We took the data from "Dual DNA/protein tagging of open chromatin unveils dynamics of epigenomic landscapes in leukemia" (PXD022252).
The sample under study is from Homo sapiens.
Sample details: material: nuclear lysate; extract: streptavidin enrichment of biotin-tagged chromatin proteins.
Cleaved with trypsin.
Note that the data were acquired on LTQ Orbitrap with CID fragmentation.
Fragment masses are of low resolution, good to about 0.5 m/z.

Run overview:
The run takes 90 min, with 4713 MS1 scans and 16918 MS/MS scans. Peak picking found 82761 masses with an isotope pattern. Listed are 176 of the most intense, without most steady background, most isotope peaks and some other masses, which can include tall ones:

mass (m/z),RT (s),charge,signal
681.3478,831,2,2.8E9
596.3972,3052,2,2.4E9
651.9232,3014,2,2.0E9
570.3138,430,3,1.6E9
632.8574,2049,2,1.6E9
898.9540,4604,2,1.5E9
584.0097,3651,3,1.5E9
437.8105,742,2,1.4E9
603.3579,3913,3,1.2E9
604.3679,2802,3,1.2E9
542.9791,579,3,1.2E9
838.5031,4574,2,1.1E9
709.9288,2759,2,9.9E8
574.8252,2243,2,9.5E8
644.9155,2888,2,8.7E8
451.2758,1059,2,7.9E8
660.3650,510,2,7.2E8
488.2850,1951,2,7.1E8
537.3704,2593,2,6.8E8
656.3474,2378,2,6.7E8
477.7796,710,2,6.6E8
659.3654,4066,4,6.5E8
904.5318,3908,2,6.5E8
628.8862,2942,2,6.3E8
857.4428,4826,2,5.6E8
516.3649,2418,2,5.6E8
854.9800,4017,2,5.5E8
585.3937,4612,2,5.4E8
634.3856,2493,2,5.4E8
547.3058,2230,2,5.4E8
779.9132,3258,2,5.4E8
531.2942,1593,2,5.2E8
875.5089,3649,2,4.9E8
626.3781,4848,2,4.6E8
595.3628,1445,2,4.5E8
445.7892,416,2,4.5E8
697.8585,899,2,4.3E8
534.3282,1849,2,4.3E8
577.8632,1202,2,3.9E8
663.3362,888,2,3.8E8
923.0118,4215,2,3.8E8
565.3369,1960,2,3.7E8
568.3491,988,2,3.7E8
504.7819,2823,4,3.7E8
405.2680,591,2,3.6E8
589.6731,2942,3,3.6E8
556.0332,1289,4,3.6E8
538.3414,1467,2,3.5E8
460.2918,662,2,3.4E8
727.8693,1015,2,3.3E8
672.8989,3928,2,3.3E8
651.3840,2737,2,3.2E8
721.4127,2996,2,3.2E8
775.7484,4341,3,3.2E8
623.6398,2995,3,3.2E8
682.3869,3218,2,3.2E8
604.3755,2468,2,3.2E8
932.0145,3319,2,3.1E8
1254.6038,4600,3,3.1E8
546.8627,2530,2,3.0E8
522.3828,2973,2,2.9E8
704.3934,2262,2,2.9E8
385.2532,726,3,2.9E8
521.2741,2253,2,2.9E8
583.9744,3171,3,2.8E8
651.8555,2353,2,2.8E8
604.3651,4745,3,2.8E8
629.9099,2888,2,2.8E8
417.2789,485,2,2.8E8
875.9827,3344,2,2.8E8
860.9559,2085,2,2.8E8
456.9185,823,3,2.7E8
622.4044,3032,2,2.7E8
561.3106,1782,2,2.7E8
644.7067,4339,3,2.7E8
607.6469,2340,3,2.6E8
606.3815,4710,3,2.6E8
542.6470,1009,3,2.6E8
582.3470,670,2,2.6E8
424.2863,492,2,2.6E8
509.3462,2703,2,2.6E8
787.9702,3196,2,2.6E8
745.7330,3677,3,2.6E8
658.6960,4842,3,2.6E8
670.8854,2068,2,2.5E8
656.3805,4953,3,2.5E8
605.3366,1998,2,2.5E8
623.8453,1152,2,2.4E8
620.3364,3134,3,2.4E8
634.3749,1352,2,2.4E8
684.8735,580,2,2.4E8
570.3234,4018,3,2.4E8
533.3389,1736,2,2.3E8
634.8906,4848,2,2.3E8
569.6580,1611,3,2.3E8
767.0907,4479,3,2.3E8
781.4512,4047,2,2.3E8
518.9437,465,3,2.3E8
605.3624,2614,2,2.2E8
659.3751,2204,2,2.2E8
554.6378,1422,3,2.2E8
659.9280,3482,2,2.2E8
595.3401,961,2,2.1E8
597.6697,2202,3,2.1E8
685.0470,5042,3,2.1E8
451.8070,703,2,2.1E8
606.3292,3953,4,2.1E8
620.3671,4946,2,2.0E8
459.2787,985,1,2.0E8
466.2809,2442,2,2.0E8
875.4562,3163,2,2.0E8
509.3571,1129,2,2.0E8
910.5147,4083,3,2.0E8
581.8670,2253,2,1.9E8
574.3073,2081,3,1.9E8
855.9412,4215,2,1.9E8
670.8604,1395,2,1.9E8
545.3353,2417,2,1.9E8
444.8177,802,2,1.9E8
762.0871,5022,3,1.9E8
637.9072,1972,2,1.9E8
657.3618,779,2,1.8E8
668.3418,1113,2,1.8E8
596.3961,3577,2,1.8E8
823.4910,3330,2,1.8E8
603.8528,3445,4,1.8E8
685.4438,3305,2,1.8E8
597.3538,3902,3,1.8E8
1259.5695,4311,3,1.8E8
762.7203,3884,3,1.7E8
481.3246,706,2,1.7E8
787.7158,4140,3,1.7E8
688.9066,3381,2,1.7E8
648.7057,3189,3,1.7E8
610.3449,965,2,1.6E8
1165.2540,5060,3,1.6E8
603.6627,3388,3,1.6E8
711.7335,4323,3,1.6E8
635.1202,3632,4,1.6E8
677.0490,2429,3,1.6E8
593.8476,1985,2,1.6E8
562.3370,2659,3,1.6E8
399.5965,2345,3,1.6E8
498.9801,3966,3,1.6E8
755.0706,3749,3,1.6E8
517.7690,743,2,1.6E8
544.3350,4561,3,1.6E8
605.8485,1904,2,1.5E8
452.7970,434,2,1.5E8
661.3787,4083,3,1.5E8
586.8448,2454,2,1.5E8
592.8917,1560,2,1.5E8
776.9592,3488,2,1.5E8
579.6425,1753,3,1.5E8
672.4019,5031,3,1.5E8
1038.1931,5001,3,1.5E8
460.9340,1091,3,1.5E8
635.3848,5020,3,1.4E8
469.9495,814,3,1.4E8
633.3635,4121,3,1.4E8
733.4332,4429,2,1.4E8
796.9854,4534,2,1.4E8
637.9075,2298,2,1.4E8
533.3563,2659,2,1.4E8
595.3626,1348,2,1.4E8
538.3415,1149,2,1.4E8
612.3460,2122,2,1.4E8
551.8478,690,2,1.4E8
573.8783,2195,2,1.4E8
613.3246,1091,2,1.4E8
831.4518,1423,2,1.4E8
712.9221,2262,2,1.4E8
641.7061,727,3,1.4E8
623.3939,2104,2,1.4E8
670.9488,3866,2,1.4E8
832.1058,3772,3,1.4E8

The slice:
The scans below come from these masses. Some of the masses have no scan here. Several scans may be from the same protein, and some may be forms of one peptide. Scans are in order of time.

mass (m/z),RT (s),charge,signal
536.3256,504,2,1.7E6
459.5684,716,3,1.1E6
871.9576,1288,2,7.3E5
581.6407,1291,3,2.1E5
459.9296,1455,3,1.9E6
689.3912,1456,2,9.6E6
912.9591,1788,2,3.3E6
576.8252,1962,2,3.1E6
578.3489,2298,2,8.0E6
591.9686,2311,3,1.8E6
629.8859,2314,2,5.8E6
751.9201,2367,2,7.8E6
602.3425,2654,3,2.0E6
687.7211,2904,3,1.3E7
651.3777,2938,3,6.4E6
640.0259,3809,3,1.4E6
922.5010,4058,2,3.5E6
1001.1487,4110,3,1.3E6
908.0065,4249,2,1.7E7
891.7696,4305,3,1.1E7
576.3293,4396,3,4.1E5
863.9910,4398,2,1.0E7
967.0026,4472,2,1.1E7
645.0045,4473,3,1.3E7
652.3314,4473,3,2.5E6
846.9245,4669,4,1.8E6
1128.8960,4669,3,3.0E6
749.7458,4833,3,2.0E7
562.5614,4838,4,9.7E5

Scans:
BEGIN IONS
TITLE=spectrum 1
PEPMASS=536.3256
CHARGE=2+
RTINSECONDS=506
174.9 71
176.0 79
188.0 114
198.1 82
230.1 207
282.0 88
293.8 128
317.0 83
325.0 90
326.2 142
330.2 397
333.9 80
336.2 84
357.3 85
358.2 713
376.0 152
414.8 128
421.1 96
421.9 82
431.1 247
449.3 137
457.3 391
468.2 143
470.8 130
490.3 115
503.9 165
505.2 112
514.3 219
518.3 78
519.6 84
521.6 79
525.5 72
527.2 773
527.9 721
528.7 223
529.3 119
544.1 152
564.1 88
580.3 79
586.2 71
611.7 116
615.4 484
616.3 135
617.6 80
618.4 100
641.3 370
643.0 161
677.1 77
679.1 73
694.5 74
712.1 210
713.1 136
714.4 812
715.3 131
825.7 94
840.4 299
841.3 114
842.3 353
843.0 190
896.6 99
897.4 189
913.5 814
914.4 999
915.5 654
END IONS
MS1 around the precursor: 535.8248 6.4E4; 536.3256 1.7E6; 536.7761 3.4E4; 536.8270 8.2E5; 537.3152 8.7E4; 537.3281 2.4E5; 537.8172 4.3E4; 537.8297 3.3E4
Explained peaks:
m/z 174.9: y1 +R
m/z 431.1: y4 +AQG
m/z 544.1: y5 +L
m/z 615.4: y6 +A
m/z 714.4: y7 +V
m/z 358.2: b1 +(tmt)-Q
m/z 457.3: b2 +V
m/z 641.3: b4 +AL
m/z 840.4: b6 +AQ
m/z 897.4: b7 +G
m/z 694.5: b5-H2O
m/z 330.2: a1
m/z 527.2: precursor-H2O(2+)
m/z 616.3: y6 M+1
m/z 715.3: y7 M+1
m/z 841.3: b6 M+1
Sequences that fit:
  (tmt)-QVALAQGR (prob. 0.99)

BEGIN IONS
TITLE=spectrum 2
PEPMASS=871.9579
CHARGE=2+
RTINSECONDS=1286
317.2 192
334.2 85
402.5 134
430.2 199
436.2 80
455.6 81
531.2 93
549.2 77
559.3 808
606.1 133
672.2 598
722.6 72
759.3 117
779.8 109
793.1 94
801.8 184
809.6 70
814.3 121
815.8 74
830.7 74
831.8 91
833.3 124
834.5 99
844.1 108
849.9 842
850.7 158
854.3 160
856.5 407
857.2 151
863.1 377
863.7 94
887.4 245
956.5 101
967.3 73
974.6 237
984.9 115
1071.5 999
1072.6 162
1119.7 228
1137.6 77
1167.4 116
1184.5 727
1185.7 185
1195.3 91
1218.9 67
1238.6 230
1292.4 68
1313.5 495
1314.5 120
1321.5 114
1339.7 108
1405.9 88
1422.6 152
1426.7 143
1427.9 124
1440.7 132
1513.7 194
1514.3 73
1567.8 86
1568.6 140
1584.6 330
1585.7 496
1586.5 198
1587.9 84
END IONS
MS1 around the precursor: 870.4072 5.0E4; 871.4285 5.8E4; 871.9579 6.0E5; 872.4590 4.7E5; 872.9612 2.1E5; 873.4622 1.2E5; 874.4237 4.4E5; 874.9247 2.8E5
Explained peaks:
m/z 606.1: y5
m/z 856.5: y7 +SY
m/z 1071.5: y9 +SQ
m/z 1184.5: y10 +I
m/z 1313.5: y11 +E
m/z 1426.7: y12 +L
m/z 317.2: b1 +(tmt)-S
m/z 430.2: b2 +L
m/z 559.3: b3 +E
m/z 672.2: b4 +I
m/z 759.3: b5 +S
m/z 887.4: b6 +Q
m/z 974.6: b7 +S
m/z 1137.6: b8 +Y
m/z 1238.6: b9 +T
m/z 1339.7: b10 +T
m/z 1440.7: b11 +T
m/z 1568.6: b12 +Q
m/z 967.3: y8-NH3
m/z 1167.4: y10-NH3
m/z 956.5: b7-H2O
m/z 1321.5: b10-H2O
m/z 1422.6: b11-H2O
m/z 531.2: a3
m/z 863.1: precursor-H2O(2+)
m/z 1072.6: y9 M+1
m/z 1314.5: y11 M+1
m/z 1427.9: y12 M+1
Sequences that fit:
  (tmt)-SLEISQSYTTTQR (prob. 0.99)

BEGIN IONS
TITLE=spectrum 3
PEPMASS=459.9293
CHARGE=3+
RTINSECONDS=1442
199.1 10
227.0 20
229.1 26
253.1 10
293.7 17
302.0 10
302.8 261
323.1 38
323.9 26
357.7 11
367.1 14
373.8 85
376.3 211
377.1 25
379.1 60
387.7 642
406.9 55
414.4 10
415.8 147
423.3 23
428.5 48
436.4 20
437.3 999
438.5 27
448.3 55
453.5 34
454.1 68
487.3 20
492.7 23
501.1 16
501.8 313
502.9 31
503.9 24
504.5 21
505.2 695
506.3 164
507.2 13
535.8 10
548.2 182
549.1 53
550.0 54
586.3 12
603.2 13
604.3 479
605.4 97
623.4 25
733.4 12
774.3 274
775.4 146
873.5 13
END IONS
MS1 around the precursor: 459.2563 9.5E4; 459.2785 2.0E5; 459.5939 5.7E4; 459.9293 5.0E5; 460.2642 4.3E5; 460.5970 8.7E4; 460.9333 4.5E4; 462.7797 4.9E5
Explained peaks:
m/z 376.3: y1 +K(tmt)
m/z 505.2: y2 +E
m/z 604.3: y3 +V
m/z 302.8: y3(2+)
m/z 733.4: y4 +E
m/z 415.8: y5(2+) +P
m/z 548.2: b3 +(tmt)-GFN
m/z 323.1: b4(2+) +P
m/z 774.3: b5 +E
m/z 387.7: b5(2+)
m/z 437.3: b6(2+) +V
m/z 501.8: b7(2+) +E
m/z 487.3: y2-H2O
m/z 406.9: y5-H2O(2+)
m/z 492.7: b7-H2O(2+)
m/z 377.1: y1 M+1
m/z 506.3: y2 M+1
m/z 549.1: b3 M+1
m/z 605.4: y3 M+1
m/z 775.4: b5 M+1
Sequences that fit:
  (tmt)-GFNPEVEK(tmt) (prob. 0.99)

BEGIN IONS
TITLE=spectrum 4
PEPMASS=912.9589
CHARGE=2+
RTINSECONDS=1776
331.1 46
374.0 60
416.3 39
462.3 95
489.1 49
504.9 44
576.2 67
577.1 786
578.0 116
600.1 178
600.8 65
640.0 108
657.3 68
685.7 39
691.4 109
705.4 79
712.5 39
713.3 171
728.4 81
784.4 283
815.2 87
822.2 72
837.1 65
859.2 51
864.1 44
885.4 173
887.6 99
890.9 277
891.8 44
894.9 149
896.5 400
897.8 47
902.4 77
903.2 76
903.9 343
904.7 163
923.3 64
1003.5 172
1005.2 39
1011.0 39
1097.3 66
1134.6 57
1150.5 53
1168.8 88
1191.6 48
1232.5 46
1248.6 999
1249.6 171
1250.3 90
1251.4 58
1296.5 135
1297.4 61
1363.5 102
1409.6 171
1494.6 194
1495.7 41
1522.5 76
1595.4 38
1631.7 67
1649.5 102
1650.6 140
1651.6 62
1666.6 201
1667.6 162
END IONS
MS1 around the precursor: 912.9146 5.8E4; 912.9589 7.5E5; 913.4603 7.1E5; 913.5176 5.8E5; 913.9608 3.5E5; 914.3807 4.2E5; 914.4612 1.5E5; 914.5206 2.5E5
Explained peaks:
m/z 416.3: y3 +IQR
m/z 657.3: y5 +QI
m/z 728.4: y6 +A
m/z 902.4: y8 +SS
m/z 1003.5: y9 +T
m/z 1134.6: y10 +M
m/z 1248.6: y11 +N
m/z 1363.5: y12 +D
m/z 1494.6: y13 +M
m/z 331.1: b1 +(tmt)-T
m/z 462.3: b2 +M
m/z 577.1: b3 +D
m/z 691.4: b4 +N
m/z 822.2: b5 +M
m/z 923.3: b6 +T
m/z 1097.3: b8 +SS
m/z 1296.5: b10 +AQ
m/z 1409.6: b11 +I
m/z 1650.6: b13 +IQ
m/z 885.4: y8-NH3
m/z 1150.5: b9-H2O
m/z 903.9: precursor-H2O(2+)
m/z 578.0: b3 M+1
m/z 1249.6: y11 M+1
m/z 1297.4: b10 M+1
m/z 1495.7: y13 M+1
m/z 1651.6: b13 M+1
Sequences that fit:
  (tmt)-TMDNMTSSAQIIQR (prob. 0.99)

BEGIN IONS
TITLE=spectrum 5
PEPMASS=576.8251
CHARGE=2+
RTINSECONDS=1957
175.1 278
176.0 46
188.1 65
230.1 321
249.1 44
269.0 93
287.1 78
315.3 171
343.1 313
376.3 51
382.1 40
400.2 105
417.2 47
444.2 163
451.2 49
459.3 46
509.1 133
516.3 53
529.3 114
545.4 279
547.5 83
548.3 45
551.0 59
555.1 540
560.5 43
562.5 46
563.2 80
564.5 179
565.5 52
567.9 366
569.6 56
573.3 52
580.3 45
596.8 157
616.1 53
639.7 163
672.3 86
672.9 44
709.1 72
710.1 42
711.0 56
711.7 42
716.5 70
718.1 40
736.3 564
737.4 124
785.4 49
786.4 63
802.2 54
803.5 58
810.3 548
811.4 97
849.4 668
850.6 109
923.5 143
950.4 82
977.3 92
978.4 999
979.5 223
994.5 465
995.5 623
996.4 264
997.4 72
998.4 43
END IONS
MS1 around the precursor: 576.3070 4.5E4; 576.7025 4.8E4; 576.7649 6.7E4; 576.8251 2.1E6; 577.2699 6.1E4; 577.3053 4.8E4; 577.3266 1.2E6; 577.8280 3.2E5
Explained peaks:
m/z 175.1: y1 +R
m/z 417.2: y3 +LE
m/z 580.3: y4 +Y
m/z 810.3: y6 +TE
m/z 343.1: b1 +(tmt)-I
m/z 444.2: b2 +T
m/z 573.3: b3 +E
m/z 736.3: b4 +Y
m/z 849.4: b5 +L
m/z 978.4: b6 +E
m/z 287.1: y2-NH3
m/z 563.2: y4-NH3
m/z 315.3: a1
m/z 545.4: a3
m/z 567.9: precursor-H2O(2+)
m/z 737.4: b4 M+1
m/z 811.4: y6 M+1
m/z 979.5: b6 M+1
Sequences that fit:
  (tmt)-ITEYLER (prob. 0.98)

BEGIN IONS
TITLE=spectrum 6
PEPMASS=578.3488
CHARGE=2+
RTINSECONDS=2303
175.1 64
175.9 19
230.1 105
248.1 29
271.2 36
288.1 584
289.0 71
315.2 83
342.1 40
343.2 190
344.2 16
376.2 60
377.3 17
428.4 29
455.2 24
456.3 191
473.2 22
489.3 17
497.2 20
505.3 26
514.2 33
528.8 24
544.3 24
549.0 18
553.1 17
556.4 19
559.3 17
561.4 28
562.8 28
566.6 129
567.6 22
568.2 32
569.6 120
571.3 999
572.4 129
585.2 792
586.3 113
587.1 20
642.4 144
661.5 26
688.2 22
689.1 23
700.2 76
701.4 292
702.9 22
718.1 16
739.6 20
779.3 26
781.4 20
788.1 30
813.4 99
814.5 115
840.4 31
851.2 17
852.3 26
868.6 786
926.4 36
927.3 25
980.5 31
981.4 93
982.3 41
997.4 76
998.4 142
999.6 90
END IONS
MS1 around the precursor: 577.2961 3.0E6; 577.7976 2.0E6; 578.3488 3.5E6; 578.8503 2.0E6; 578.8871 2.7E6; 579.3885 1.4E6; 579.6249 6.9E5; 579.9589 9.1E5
Explained peaks:
m/z 175.1: y1 +R
m/z 288.1: y2 +I
m/z 514.2: y4 +PE
m/z 585.2: y5 +A
m/z 700.2: y6 +D
m/z 813.4: y7 +L
m/z 343.2: b1 +(tmt)-I
m/z 456.3: b2 +L
m/z 571.3: b3 +D
m/z 642.4: b4 +A
m/z 868.6: b6 +PE
m/z 981.4: b7 +I
m/z 271.2: y2-NH3
m/z 497.2: y4-NH3
m/z 568.2: y5-NH3
m/z 315.2: a1
m/z 428.4: a2
m/z 840.4: a6
m/z 572.4: b3 M+1
m/z 586.3: y5 M+1
m/z 982.3: b7 M+1
Sequences that fit:
  (tmt)-ILDAPEIR (prob. 0.99)

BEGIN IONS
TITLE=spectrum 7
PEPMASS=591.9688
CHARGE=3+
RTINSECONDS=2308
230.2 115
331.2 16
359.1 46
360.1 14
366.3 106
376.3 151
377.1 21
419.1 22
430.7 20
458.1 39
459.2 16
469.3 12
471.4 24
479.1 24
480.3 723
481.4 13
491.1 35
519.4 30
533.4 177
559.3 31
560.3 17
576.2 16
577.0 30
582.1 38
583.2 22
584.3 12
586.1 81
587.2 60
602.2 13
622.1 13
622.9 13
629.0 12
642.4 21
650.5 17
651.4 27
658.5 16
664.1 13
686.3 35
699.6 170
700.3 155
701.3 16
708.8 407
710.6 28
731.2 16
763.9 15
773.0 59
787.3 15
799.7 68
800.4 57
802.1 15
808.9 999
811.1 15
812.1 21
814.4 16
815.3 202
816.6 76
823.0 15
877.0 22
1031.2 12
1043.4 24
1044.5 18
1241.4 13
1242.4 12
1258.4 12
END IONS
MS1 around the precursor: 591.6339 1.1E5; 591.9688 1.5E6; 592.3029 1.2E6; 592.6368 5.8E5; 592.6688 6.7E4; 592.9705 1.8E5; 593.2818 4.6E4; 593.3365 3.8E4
Explained peaks: none made
Sequences that fit: no peptide assigned

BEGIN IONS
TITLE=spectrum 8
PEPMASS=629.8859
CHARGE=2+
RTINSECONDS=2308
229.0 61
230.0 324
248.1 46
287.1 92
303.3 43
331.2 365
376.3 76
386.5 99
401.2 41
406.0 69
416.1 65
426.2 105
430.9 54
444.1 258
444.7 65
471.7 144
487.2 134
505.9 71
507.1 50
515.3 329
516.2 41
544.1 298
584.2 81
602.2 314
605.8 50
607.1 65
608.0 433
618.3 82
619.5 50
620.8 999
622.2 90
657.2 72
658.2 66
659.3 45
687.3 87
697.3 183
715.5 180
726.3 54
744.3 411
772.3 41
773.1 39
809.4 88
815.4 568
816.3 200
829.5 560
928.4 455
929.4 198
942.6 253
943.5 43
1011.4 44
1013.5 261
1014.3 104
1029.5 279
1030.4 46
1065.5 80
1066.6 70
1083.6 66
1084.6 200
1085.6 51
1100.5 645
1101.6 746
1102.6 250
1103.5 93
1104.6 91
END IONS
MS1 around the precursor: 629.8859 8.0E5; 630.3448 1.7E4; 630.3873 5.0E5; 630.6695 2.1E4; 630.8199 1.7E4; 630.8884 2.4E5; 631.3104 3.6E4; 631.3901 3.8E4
Explained peaks:
m/z 544.1: y6
m/z 657.2: y7 +I
m/z 744.3: y8 +S
m/z 815.4: y9 +A
m/z 928.4: y10 +L
m/z 331.2: b1 +(tmt)-T
m/z 444.1: b2 +L
m/z 515.3: b3 +A
m/z 602.2: b4 +S
m/z 715.5: b5 +I
m/z 772.3: b6 +G
m/z 829.5: b7 +G
m/z 942.6: b8 +L
m/z 1013.5: b9 +A
m/z 1084.6: b10 +A
m/z 229.0: y2-NH3
m/z 726.3: y8-H2O
m/z 426.2: b2-H2O
m/z 584.2: b4-H2O
m/z 697.3: b5-H2O
m/z 487.2: y5 or a3
m/z 620.8: precursor-H2O(2+)
m/z 516.2: b3 M+1
m/z 816.3: y9 M+1
m/z 929.4: y10 M+1
m/z 943.5: b8 M+1
m/z 1014.3: b9 M+1
m/z 1085.6: b10 M+1
Sequences that fit:
  (tmt)-TLASIGGLAAR (prob. 0.99)

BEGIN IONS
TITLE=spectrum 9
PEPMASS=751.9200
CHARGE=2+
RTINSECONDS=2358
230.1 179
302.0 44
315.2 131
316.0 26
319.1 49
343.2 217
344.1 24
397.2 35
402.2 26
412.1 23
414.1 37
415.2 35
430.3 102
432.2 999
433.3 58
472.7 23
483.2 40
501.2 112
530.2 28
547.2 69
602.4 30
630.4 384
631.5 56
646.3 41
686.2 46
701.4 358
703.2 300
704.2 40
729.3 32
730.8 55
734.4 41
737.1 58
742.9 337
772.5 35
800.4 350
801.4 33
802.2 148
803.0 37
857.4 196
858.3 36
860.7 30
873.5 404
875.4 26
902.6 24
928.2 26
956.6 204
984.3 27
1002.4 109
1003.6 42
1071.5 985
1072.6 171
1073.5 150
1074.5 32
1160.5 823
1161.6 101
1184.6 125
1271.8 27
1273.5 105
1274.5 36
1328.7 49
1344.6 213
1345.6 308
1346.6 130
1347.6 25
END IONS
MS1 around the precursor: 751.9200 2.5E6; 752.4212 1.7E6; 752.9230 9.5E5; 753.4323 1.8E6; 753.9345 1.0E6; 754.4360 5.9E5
Explained peaks:
m/z 319.1: y3 +SGR
m/z 432.2: y4 +I
m/z 547.2: y5 +D
m/z 646.3: y6 +V
m/z 703.2: y7 +G
m/z 873.5: y9 +AV
m/z 1002.4: y10 +E
m/z 1073.5: y11 +A
m/z 1160.5: y12 +S
m/z 343.2: b1 +(tmt)-I
m/z 430.3: b2 +S
m/z 501.2: b3 +A
m/z 630.4: b4 +E
m/z 701.4: b5 +A
m/z 800.4: b6 +V
m/z 857.4: b7 +G
m/z 956.6: b8 +V
m/z 1071.5: b9 +D
m/z 1184.6: b10 +I
m/z 1271.8: b11 +S
m/z 1328.7: b12 +G
m/z 530.2: y5-NH3
m/z 483.2: b3-H2O
m/z 315.2: a1
m/z 402.2: a2
m/z 602.4: a4
m/z 772.5: a6
m/z 742.9: precursor-H2O(2+)
m/z 433.3: y4 M+1
m/z 631.5: b4 M+1
m/z 704.2: y7 M+1
m/z 801.4: b6 M+1
m/z 858.3: b7 M+1
m/z 1072.6: b9 M+1
m/z 1074.5: y11 M+1
m/z 1161.6: y12 M+1
Sequences that fit:
  (tmt)-ISAEAVGVDISGR (prob. 0.99)

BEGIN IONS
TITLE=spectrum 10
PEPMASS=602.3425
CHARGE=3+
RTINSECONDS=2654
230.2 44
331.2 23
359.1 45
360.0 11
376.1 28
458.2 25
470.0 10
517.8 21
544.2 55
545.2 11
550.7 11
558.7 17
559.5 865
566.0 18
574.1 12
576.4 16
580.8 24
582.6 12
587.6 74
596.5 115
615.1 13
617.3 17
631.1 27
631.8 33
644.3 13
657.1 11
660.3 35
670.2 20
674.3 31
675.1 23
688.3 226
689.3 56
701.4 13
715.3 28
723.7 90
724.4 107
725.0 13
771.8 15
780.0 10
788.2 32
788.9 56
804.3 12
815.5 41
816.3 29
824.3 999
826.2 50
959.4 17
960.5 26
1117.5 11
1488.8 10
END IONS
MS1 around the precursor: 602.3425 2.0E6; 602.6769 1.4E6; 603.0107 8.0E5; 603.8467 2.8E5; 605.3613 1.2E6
Explained peaks: none made
Sequences that fit: no reliable match

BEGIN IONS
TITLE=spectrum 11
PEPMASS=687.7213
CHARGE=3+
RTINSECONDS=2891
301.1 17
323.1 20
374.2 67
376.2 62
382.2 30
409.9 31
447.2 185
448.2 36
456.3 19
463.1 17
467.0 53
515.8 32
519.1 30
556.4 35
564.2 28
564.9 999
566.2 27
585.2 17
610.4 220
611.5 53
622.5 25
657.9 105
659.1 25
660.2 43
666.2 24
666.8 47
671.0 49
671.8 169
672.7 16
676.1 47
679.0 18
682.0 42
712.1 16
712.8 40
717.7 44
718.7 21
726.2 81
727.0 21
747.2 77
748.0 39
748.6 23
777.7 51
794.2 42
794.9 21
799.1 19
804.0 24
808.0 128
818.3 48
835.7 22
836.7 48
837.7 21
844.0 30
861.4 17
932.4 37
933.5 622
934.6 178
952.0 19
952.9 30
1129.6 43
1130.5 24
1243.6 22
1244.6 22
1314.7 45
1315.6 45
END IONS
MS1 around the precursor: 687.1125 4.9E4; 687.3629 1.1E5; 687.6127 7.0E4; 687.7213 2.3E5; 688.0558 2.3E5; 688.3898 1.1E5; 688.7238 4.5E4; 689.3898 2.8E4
Explained peaks:
m/z 376.2: y1 +K(tmt)
m/z 447.2: y2 +A
m/z 610.4: y3 +Y
m/z 932.4: y6 +NAH
m/z 564.9: y8(2+) +PV
m/z 456.3: b2 +(tmt)-LL
m/z 933.5: b6
m/z 515.8: b7(2+) +P
m/z 1129.6: b8 +V
m/z 726.2: b11(2+) +NAH
m/z 808.0: b12(2+) +Y
m/z 657.9: y10(2+) or b10(2+)
m/z 448.2: y2 M+1
m/z 611.5: y3 M+1
m/z 934.6: b6 M+1
m/z 1130.5: b8 M+1
Sequences that fit:
  (tmt)-LLQYADPVNAHYAK(tmt) (prob. 0.99)

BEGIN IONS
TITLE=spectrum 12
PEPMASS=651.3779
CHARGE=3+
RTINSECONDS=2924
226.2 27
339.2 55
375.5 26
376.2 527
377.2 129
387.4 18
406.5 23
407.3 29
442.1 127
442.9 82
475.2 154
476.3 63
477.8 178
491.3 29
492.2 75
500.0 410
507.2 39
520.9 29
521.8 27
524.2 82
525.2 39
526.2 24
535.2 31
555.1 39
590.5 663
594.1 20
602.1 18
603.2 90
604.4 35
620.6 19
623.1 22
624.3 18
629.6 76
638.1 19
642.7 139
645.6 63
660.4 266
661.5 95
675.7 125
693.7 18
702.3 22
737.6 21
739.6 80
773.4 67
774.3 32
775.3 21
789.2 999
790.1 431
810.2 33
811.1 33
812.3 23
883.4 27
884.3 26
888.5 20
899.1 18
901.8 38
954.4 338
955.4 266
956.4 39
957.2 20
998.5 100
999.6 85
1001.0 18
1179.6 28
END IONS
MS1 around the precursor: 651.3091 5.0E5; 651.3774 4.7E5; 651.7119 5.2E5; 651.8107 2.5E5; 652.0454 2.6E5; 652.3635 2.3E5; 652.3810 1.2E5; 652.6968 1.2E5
Explained peaks:
m/z 376.2: y1 +K(tmt)
m/z 475.2: y2 +V
m/z 603.2: y3 +Q
m/z 660.4: y4 +G
m/z 773.4: y5 +L
m/z 998.5: y8 +PGA
m/z 500.0: y8(2+)
m/z 535.2: y9(2+) +A
m/z 442.1: b2 +(tmt)-DP
m/z 883.4: b7
m/z 954.4: b8 +A
m/z 477.8: b8(2+)
m/z 1179.6: b11 +PGA
m/z 590.5: b11(2+)
m/z 675.7: b13(2+) +LG
m/z 789.2: b15(2+) +QV
m/z 377.2: y1 M+1
m/z 476.3: y2 M+1
m/z 604.4: y3 M+1
m/z 661.5: y4 M+1
m/z 774.3: y5 M+1
Sequences that fit:
  (tmt)-DPLGAEAAPGALGQVK(tmt) (prob. 0.99)

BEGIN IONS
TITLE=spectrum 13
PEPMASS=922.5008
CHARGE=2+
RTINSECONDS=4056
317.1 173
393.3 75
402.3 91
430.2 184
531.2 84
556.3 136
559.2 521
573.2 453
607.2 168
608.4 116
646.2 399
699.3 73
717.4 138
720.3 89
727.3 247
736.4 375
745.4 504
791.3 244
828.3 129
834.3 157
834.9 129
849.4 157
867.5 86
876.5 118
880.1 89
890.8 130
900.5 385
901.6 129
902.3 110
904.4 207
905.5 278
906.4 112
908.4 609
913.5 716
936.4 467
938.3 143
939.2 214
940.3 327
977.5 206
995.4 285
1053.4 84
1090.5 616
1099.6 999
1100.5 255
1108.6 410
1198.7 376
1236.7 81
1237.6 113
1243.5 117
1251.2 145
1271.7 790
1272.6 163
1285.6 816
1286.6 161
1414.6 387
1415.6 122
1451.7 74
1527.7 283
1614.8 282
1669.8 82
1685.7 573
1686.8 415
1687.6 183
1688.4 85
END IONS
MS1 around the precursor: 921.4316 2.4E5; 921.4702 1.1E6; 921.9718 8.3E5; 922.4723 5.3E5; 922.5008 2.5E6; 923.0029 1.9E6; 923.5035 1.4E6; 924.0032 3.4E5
Explained peaks:
m/z 573.2: y5
m/z 736.4: y6 +Y
m/z 849.4: y7 +L
m/z 936.4: y8 +S
m/z 1099.6: y9 +Y
m/z 1198.7: y10 +V
m/z 1285.6: y11 +S
m/z 1414.6: y12 +E
m/z 1527.7: y13 +L
m/z 317.1: b1 +(tmt)-S
m/z 430.2: b2 +L
m/z 559.2: b3 +E
m/z 646.2: b4 +S
m/z 745.4: b5 +V
m/z 908.4: b6 +Y
m/z 995.4: b7 +S
m/z 1108.6: b8 +L
m/z 1271.7: b9 +Y
m/z 1669.8: b13
m/z 556.3: y5-NH3
m/z 727.3: b5-H2O
m/z 977.5: b7-H2O
m/z 1090.5: b8-H2O
m/z 1451.7: b11-H2O
m/z 402.3: a2
m/z 531.2: a3
m/z 717.4: a5
m/z 913.5: precursor-H2O(2+)
m/z 1100.5: y9 M+1
m/z 1272.6: b9 M+1
m/z 1286.6: y11 M+1
m/z 1415.6: y12 M+1
Sequences that fit:
  (tmt)-SLESVYSLYPTLSR (prob. 0.99)

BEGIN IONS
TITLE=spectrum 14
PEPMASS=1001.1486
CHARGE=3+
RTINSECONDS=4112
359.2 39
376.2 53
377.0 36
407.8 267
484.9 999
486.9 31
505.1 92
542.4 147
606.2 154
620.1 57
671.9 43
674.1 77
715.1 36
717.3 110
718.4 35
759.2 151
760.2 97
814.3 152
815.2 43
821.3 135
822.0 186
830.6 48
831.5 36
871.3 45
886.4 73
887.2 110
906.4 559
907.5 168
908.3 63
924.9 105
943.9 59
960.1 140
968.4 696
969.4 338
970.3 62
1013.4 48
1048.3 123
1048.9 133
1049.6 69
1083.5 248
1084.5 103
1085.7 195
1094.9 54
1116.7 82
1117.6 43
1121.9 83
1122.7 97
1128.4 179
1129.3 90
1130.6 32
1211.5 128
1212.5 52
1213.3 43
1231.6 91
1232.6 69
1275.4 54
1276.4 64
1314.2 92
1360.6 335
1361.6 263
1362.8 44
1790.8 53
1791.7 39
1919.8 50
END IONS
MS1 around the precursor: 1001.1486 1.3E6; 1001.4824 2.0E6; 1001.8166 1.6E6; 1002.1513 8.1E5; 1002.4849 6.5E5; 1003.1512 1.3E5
Explained peaks:
m/z 376.2: y1 +K(tmt)
m/z 505.1: y2 +E
m/z 717.3: y4 +PD
m/z 814.3: y5 +P
m/z 407.8: y5(2+)
m/z 871.3: y6 +G
m/z 968.4: y7 +P
m/z 484.9: y7(2+)
m/z 1083.5: y8 +D
m/z 542.4: y8(2+)
m/z 1211.5: y10 +GA
m/z 606.2: y10(2+)
m/z 671.9: y11(2+) +M
m/z 821.3: y14(2+) +PDS
m/z 943.9: y16(2+) +DE
m/z 1048.9: y18(2+) +PL
m/z 1121.9: y19(2+) +F
m/z 759.2: b5
m/z 906.4: b6 +F
m/z 1116.7: b8 +PL
m/z 1231.6: b9 +D
m/z 1360.6: b10 +E
m/z 830.6: b13(2+) +PDS
m/z 1790.8: b14 +M
m/z 924.9: b15(2+) +G
m/z 960.1: b16(2+) +A
m/z 1085.7: b19-H2O(2+)
m/z 718.4: y4 M+1
m/z 760.2: b5 M+1
m/z 815.2: y5 M+1
m/z 907.5: b6 M+1
m/z 969.4: y7 M+1
m/z 1084.5: y8 M+1
m/z 1117.6: b8 M+1
m/z 1212.5: y10 M+1
m/z 1232.6: b9 M+1
m/z 1361.6: b10 M+1
m/z 1791.7: b14 M+1
Sequences that fit:
  (tmt)-SAELEFPLDEPDSMGADPGPPDEK(tmt) (prob. 0.99)

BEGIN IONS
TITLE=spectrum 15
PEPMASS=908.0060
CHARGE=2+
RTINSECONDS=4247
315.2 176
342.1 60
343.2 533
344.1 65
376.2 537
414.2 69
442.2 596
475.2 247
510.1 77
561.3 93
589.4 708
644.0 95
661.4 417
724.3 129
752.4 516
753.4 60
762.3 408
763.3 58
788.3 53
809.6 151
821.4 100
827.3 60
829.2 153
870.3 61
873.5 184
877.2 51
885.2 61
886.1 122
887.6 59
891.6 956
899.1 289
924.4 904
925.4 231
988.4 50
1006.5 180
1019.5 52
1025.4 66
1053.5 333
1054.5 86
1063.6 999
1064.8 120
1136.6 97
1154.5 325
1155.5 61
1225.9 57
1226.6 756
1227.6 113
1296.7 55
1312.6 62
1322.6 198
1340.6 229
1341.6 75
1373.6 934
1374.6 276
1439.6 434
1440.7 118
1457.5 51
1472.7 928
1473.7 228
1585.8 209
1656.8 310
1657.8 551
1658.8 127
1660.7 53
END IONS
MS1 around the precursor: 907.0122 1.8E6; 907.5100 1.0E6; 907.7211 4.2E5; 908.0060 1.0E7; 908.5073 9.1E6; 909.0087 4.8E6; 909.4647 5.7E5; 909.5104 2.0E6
Explained peaks:
m/z 376.2: y1 +K(tmt)
m/z 475.2: y2 +V
m/z 661.4: y3 +W
m/z 762.3: y4 +T
m/z 891.6: y5 +E
m/z 1006.5: y6 +D
m/z 1063.6: y7 +G
m/z 1226.6: y8 +Y
m/z 1373.6: y9 +F
m/z 1472.7: y10 +V
m/z 343.2: b1 +(tmt)-I
m/z 442.2: b2 +V
m/z 589.4: b3 +F
m/z 752.4: b4 +Y
m/z 809.6: b5 +G
m/z 924.4: b6 +D
m/z 1053.5: b7 +E
m/z 1154.5: b8 +T
m/z 1340.6: b9 +W
m/z 1439.6: b10 +V
m/z 873.5: y5-H2O
m/z 988.4: y6-H2O
m/z 1136.6: b8-H2O
m/z 1322.6: b9-H2O
m/z 315.2: a1
m/z 414.2: a2
m/z 561.3: a3
m/z 724.3: a4
m/z 1312.6: a9
m/z 899.1: precursor-H2O(2+)
m/z 753.4: b4 M+1
m/z 763.3: y4 M+1
m/z 925.4: b6 M+1
m/z 1054.5: b7 M+1
m/z 1064.8: y7 M+1
m/z 1155.5: b8 M+1
m/z 1227.6: y8 M+1
m/z 1341.6: b9 M+1
m/z 1374.6: y9 M+1
m/z 1440.7: b10 M+1
m/z 1473.7: y10 M+1
Sequences that fit:
  (tmt)-IVFYGDETWVK(tmt) (prob. 0.99)

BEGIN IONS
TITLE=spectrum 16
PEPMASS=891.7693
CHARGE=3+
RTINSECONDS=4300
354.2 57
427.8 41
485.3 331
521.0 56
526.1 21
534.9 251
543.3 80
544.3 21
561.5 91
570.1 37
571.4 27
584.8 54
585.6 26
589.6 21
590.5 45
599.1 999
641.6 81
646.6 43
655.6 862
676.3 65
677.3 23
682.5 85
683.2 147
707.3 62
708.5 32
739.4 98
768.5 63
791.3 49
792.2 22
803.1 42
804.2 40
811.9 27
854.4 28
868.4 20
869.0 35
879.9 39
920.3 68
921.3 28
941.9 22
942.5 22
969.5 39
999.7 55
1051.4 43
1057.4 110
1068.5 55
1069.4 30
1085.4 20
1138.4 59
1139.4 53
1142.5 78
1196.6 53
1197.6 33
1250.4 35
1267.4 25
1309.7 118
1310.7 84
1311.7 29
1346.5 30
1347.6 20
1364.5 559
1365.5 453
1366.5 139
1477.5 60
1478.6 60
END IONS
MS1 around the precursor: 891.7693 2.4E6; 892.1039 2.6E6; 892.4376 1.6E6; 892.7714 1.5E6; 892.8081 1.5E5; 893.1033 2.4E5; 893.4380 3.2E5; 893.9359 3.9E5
Explained peaks:
m/z 676.3: y6
m/z 791.3: y7 +D
m/z 920.3: y8 +E
m/z 1051.4: y9 +M
m/z 1138.4: y10 +S
m/z 1267.4: y11 +E
m/z 1364.5: y12 +P
m/z 683.2: y12(2+)
m/z 1477.5: y13 +L
m/z 739.4: y13(2+)
m/z 707.3: b4
m/z 354.2: b4(2+)
m/z 854.4: b5 +F
m/z 427.8: b5(2+)
m/z 969.5: b6 +D
m/z 485.3: b6(2+)
m/z 1068.5: b7 +V
m/z 534.9: b7(2+)
m/z 1196.6: b8 +Q
m/z 599.1: b8(2+)
m/z 1309.7: b9 +L
m/z 655.6: b9(2+)
m/z 768.5: b11(2+) +PE
m/z 811.9: b12(2+) +S
m/z 941.9: b14(2+) +ME
m/z 999.7: b15(2+) +D
m/z 1057.4: b16(2+) +D
m/z 543.3: y5-H2O
m/z 1346.5: y12-H2O
m/z 677.3: y6 M+1
m/z 708.5: b4 M+1
m/z 792.2: y7 M+1
m/z 921.3: y8 M+1
m/z 1069.4: b7 M+1
m/z 1139.4: y10 M+1
m/z 1197.6: b8 M+1
m/z 1310.7: b9 M+1
m/z 1347.6: y12-H2O M+1
m/z 1365.5: y12 M+1
m/z 1478.6: y13 M+1
Sequences that fit:
  (tmt)-ILNHFDVQLPESMEDDGLSER (prob. 0.99)

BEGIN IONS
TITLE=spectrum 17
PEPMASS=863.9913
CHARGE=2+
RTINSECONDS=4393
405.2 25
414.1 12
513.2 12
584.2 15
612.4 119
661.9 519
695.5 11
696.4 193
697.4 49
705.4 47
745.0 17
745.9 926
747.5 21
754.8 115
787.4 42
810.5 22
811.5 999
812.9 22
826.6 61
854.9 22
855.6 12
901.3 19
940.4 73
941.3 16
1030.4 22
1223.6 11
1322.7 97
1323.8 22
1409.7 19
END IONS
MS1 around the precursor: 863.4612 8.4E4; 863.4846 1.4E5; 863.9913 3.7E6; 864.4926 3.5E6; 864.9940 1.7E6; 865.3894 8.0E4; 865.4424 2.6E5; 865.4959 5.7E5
Explained peaks:
m/z 405.2: y4
m/z 787.4: y8
m/z 901.3: y9 +N
m/z 1030.4: y10 +E
m/z 697.4: b5
m/z 826.6: b6 +E
m/z 940.4: b7 +N
m/z 1223.6: b10 +PAD
m/z 1322.7: b11 +V
m/z 854.9: precursor-H2O(2+)
m/z 941.3: b7 M+1
m/z 1323.8: b11 M+1
Sequences that fit:
  (tmt)-AIVAIENPADVSVIS (prob. 0.90)

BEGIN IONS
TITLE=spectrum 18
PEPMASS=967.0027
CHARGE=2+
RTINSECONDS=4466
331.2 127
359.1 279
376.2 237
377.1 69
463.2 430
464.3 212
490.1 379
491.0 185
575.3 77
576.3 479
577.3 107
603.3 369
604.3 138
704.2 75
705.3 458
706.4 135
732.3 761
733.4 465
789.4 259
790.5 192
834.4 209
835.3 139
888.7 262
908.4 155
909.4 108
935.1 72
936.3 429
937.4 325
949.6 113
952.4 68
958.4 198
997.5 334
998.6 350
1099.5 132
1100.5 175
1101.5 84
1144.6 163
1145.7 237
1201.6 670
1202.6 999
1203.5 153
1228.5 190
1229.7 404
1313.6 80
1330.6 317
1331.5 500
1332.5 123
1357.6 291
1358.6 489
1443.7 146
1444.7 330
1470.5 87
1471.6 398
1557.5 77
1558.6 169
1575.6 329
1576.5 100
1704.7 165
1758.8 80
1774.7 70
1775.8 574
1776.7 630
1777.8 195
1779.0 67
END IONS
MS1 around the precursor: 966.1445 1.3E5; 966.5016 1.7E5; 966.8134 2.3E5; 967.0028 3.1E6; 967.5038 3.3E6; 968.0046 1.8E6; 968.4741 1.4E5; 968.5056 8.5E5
Explained peaks:
m/z 376.2: y1 +K(tmt)
m/z 463.2: y2 +S
m/z 576.3: y3 +I
m/z 705.3: y4 +E
m/z 834.4: y5 +E
m/z 997.5: y6 +Y
m/z 1144.6: y7 +F
m/z 1201.6: y8 +G
m/z 1330.6: y9 +E
m/z 1443.7: y10 +L
m/z 359.1: b1 +(tmt)-E
m/z 490.1: b2 +M
m/z 603.3: b3 +L
m/z 732.3: b4 +E
m/z 789.4: b5 +G
m/z 936.3: b6 +F
m/z 1099.5: b7 +Y
m/z 1228.5: b8 +E
m/z 1357.6: b9 +E
m/z 1470.5: b10 +I
m/z 1557.5: b11 +S
m/z 1313.6: y9-NH3
m/z 331.2: a1
m/z 575.3: a3
m/z 704.2: a4
m/z 908.4: a6
m/z 377.1: y1 M+1
m/z 577.3: y3 M+1
m/z 604.3: b3 M+1
m/z 706.4: y4 M+1
m/z 733.4: b4 M+1
m/z 835.3: y5 M+1
m/z 937.4: b6 M+1
Sequences that fit:
  (tmt)-EMLEGFYEEISK(tmt) (prob. 0.99)

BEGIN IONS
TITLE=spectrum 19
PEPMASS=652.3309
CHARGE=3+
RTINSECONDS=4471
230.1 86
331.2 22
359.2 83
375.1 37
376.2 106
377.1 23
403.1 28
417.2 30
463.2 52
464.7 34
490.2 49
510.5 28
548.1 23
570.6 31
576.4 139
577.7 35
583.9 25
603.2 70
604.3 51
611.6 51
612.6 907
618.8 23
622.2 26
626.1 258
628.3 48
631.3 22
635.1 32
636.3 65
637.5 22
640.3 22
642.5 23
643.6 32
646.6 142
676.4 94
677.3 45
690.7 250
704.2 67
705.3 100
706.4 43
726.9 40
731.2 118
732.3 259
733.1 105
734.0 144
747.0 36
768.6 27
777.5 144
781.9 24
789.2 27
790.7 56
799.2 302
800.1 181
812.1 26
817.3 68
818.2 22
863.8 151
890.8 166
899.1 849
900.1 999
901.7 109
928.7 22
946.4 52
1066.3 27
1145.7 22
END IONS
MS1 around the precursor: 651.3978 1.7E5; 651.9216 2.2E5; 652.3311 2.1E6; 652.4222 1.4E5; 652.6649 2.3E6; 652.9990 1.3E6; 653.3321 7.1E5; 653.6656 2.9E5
Against scan 18, this peptide measures about 21.98 Da heavier. The peaks in common include that scan's b1, b2, b4, b5, y1, y2, y3 and y4.
Explained peaks:
m/z 376.2: y1 +K(tmt)
m/z 463.2: y2 +S
m/z 576.4: y3 +I
m/z 705.3: y4 +E
m/z 583.9: y7(2+) +FYE(na)
m/z 612.6: y8(2+) +G
m/z 799.2: y11(2+) +MLE
m/z 359.2: b1 +(tmt)-E
m/z 490.2: b2 +M
m/z 732.3: b4 +LE
m/z 789.2: b5 +G
m/z 626.1: b8(2+) +FYE(na)
m/z 690.7: b9(2+) +E
m/z 646.6: precursor-H2O(3+)
m/z 377.1: y1 M+1
m/z 706.4: y4 M+1
m/z 733.1: b4 M+1
Sequences that fit:
  (tmt)-EMLEGFYEEISK(tmt) with a sodium ion in place of a proton (+21.982 Da) (unlocalised) (prob. 0.90)

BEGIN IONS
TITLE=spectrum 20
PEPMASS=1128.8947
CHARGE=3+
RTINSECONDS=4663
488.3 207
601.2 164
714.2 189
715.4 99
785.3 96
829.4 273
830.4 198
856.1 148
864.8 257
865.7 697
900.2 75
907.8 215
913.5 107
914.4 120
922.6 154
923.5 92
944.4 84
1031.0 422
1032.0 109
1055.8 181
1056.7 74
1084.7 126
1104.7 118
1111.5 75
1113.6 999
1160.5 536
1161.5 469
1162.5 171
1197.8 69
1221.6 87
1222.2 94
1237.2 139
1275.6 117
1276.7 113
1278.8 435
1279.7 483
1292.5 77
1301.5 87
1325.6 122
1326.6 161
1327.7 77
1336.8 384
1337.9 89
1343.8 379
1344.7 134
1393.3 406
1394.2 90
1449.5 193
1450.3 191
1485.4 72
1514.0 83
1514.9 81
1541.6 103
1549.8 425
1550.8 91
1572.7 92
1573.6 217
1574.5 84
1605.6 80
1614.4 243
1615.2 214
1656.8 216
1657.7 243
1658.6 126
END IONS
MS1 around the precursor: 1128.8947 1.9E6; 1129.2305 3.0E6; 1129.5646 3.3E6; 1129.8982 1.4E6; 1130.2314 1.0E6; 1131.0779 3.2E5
Explained peaks:
m/z 829.4: y7
m/z 944.4: y8 +D
m/z 1160.5: y10 +SE
m/z 1275.6: y11 +D
m/z 1572.7: y14 +PAE
m/z 864.8: y15(2+) +R
m/z 922.6: y16(2+) +D
m/z 1031.0: y18(2+) +SE
m/z 1514.0: y27(2+)
m/z 714.2: b4
m/z 785.3: b5 +A
m/z 913.5: b6 +Q
m/z 1325.6: b10
m/z 1656.8: b13 +SED
m/z 1055.8: b17(2+)
m/z 1221.6: b20(2+) +DSE
m/z 1278.8: b21(2+) +D
m/z 1605.6: b27(2+)
m/z 488.3: y4 or b2
m/z 601.2: y5 or b3
m/z 1449.5: y26(2+) or b24(2+)
m/z 715.4: b4 M+1
m/z 1161.5: y10 M+1
m/z 1276.7: y11 M+1
m/z 1657.7: b13 M+1
Sequences that fit:
  (tmt)-EELIAQGLLESEDRPAEDSEDEVLAELR (prob. 0.99)

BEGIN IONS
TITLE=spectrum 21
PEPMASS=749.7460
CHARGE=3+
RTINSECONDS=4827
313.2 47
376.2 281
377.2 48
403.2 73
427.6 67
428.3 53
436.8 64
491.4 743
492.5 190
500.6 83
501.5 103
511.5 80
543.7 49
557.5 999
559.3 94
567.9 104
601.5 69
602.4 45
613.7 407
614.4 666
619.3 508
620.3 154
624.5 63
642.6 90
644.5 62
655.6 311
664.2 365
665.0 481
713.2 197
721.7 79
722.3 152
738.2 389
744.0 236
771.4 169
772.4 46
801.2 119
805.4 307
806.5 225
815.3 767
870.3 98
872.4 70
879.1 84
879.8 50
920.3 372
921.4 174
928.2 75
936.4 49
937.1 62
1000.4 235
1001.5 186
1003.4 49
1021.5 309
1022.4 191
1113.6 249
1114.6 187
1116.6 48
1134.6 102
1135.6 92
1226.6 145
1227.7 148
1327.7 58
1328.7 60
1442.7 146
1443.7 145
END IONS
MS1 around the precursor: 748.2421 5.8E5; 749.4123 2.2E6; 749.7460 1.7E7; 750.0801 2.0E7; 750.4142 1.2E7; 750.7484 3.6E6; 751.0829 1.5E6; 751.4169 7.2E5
Explained peaks:
m/z 376.2: y1 +K(tmt)
m/z 491.4: y2 +D
m/z 619.3: y3 +Q
m/z 805.4: y4 +W
m/z 403.2: y4(2+)
m/z 920.3: y5 +D
m/z 1021.5: y6 +T
m/z 511.5: y6(2+)
m/z 1134.6: y7 +L
m/z 567.9: y7(2+)
m/z 624.5: y8(2+) +I
m/z 771.4: b5
m/z 872.4: b6 +T
m/z 436.8: b6(2+)
m/z 1000.4: b7 +Q
m/z 500.6: b7(2+)
m/z 1113.6: b8 +I
m/z 557.5: b8(2+)
m/z 1226.6: b9 +L
m/z 613.7: b9(2+)
m/z 1327.7: b10 +T
m/z 664.2: b10(2+)
m/z 1442.7: b11 +D
m/z 722.3: b11(2+)
m/z 815.3: b12(2+) +W
m/z 879.1: b13(2+) +Q
m/z 936.4: b14(2+) +D
m/z 1003.4: y6-H2O
m/z 1116.6: y7-H2O
m/z 655.6: b10-H2O(2+)
m/z 744.0: precursor-H2O(3+)
m/z 377.2: y1 M+1
m/z 492.5: y2 M+1
m/z 620.3: y3 M+1
m/z 772.4: b5 M+1
m/z 921.4: y5 M+1
m/z 1001.5: b7 M+1
m/z 1022.4: y6 M+1
m/z 1114.6: b8 M+1
m/z 1135.6: y7 M+1
m/z 1328.7: b10 M+1
m/z 1443.7: b11 M+1
Sequences that fit:
  (tmt)-VLEAETQILTDWQDK(tmt) (prob. 0.99)

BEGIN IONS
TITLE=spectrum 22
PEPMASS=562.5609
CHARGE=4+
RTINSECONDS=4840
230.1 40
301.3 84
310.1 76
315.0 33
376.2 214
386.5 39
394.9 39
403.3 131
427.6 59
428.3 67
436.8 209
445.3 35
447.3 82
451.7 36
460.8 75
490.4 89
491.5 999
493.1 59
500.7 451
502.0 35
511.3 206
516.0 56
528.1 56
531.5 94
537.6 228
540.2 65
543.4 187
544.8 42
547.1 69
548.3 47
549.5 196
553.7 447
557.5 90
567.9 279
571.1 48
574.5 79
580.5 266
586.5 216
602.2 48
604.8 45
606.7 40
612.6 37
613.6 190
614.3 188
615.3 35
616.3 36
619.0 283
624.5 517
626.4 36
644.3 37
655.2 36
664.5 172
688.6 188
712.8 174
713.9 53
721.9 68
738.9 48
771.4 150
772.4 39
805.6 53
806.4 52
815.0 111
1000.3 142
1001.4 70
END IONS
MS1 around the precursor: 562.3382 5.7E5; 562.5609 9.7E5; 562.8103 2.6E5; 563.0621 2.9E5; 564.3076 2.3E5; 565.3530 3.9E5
The same neutral mass as scan 21, in a different charge state and at about the same time. Shared peaks include that scan's b10(2+), b11(2+), b12(2+), y1, y4(2+), y6(2+), y7(2+) and y8(2+).
Explained peaks:
m/z 376.2: y1 +K(tmt)
m/z 403.3: y4(2+) +WQD
m/z 511.3: y6(2+) +TD
m/z 567.9: y7(2+) +L
m/z 624.5: y8(2+) +I
m/z 688.6: y9(2+) +Q
m/z 738.9: y10(2+) +T
m/z 771.4: b5
m/z 436.8: b6(2+) +T
m/z 1000.3: b7 +Q
m/z 500.7: b7(2+)
m/z 557.5: b8(2+) +I
m/z 613.6: b9(2+) +L
m/z 664.5: b10(2+) +T
m/z 721.9: b11(2+) +D
m/z 815.0: b12(2+) +W
m/z 602.2: y3-NH3
m/z 712.8: b11-H2O(2+)
m/z 543.4: a3
m/z 301.3: a1 or y3-H2O(2+)
m/z 491.5: y2 or b7-H2O(2+)
m/z 772.4: b5 M+1
m/z 1001.4: b7 M+1
Sequences that fit:
  (tmt)-VLEAETQILTDWQDK(tmt) (prob. 0.99)

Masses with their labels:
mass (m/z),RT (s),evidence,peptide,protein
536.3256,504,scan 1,(tmt)-QVALAQGR,FHOD1
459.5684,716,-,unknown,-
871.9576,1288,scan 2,(tmt)-SLEISQSYTTTQR,ATM
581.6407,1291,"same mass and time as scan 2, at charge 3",(tmt)-SLEISQSYTTTQR,ATM
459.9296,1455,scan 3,(tmt)-GFNPEVEK(tmt),MPHOSPH6
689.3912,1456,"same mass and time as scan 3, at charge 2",(tmt)-GFNPEVEK(tmt),MPHOSPH6
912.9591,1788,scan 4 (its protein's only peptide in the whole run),(tmt)-TMDNMTSSAQIIQR,RBM7 (rests on one peptide)
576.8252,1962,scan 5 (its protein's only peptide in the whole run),(tmt)-ITEYLER,CAPN7 (rests on one peptide)
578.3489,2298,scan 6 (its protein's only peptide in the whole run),(tmt)-ILDAPEIR,CDC20 (rests on one peptide)
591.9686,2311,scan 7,unknown,-
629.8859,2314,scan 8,(tmt)-TLASIGGLAAR,FHOD1
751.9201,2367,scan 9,(tmt)-ISAEAVGVDISGR,CEP44
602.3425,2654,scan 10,unknown,-
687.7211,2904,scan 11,(tmt)-LLQYADPVNAHYAK(tmt),PTBP3
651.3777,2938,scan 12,(tmt)-DPLGAEAAPGALGQVK(tmt),DGCR8
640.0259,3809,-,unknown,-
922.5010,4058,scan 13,(tmt)-SLESVYSLYPTLSR,ATM
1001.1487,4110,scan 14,(tmt)-SAELEFPLDEPDSMGADPGPPDEK(tmt),DGCR8
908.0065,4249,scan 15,(tmt)-IVFYGDETWVK(tmt),PIGG
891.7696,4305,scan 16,(tmt)-ILNHFDVQLPESMEDDGLSER,UTP20
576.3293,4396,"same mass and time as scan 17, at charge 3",(tmt)-AIVAIENPADVSVIS,RPSA2 (or a close relative)
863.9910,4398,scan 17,(tmt)-AIVAIENPADVSVIS,RPSA2 (or a close relative)
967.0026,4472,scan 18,(tmt)-EMLEGFYEEISK(tmt),FHOD1
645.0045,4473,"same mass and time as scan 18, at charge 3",(tmt)-EMLEGFYEEISK(tmt),FHOD1
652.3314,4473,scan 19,"(tmt)-EMLEGFYEEISK(tmt) plus a sodium ion in place of a proton (+21.982 Da), site not determined",FHOD1
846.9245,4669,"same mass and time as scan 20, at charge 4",(tmt)-EELIAQGLLESEDRPAEDSEDEVLAELR,TADA3
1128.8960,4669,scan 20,(tmt)-EELIAQGLLESEDRPAEDSEDEVLAELR,TADA3
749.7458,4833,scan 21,(tmt)-VLEAETQILTDWQDK(tmt),TADA3
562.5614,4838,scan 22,(tmt)-VLEAETQILTDWQDK(tmt),TADA3

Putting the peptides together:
- Scans 1, 8, 18 and 19: 3 peptides of FH1/FH2 domain-containing protein 1 (FHOD1, Q9Y613). These scans cover residues 93-104, 455-462 and 770-780 of its 1164 residues.
- Scans 2 and 13: 2 peptides of Serine-protein kinase ATM (ATM, Q13315). These scans cover residues 363-375 and 2162-2175 of its 3056 residues.
- Scans 12 and 14: 2 peptides of Microprocessor complex subunit DGCR8 (DGCR8, Q8WYQ5). These scans cover residues 385-424 of its 773 residues.
- Scans 20, 21 and 22: 2 peptides of Transcriptional adapter 3 (TADA3, O75528). These scans cover residues 63-77 and 320-347 of its 432 residues.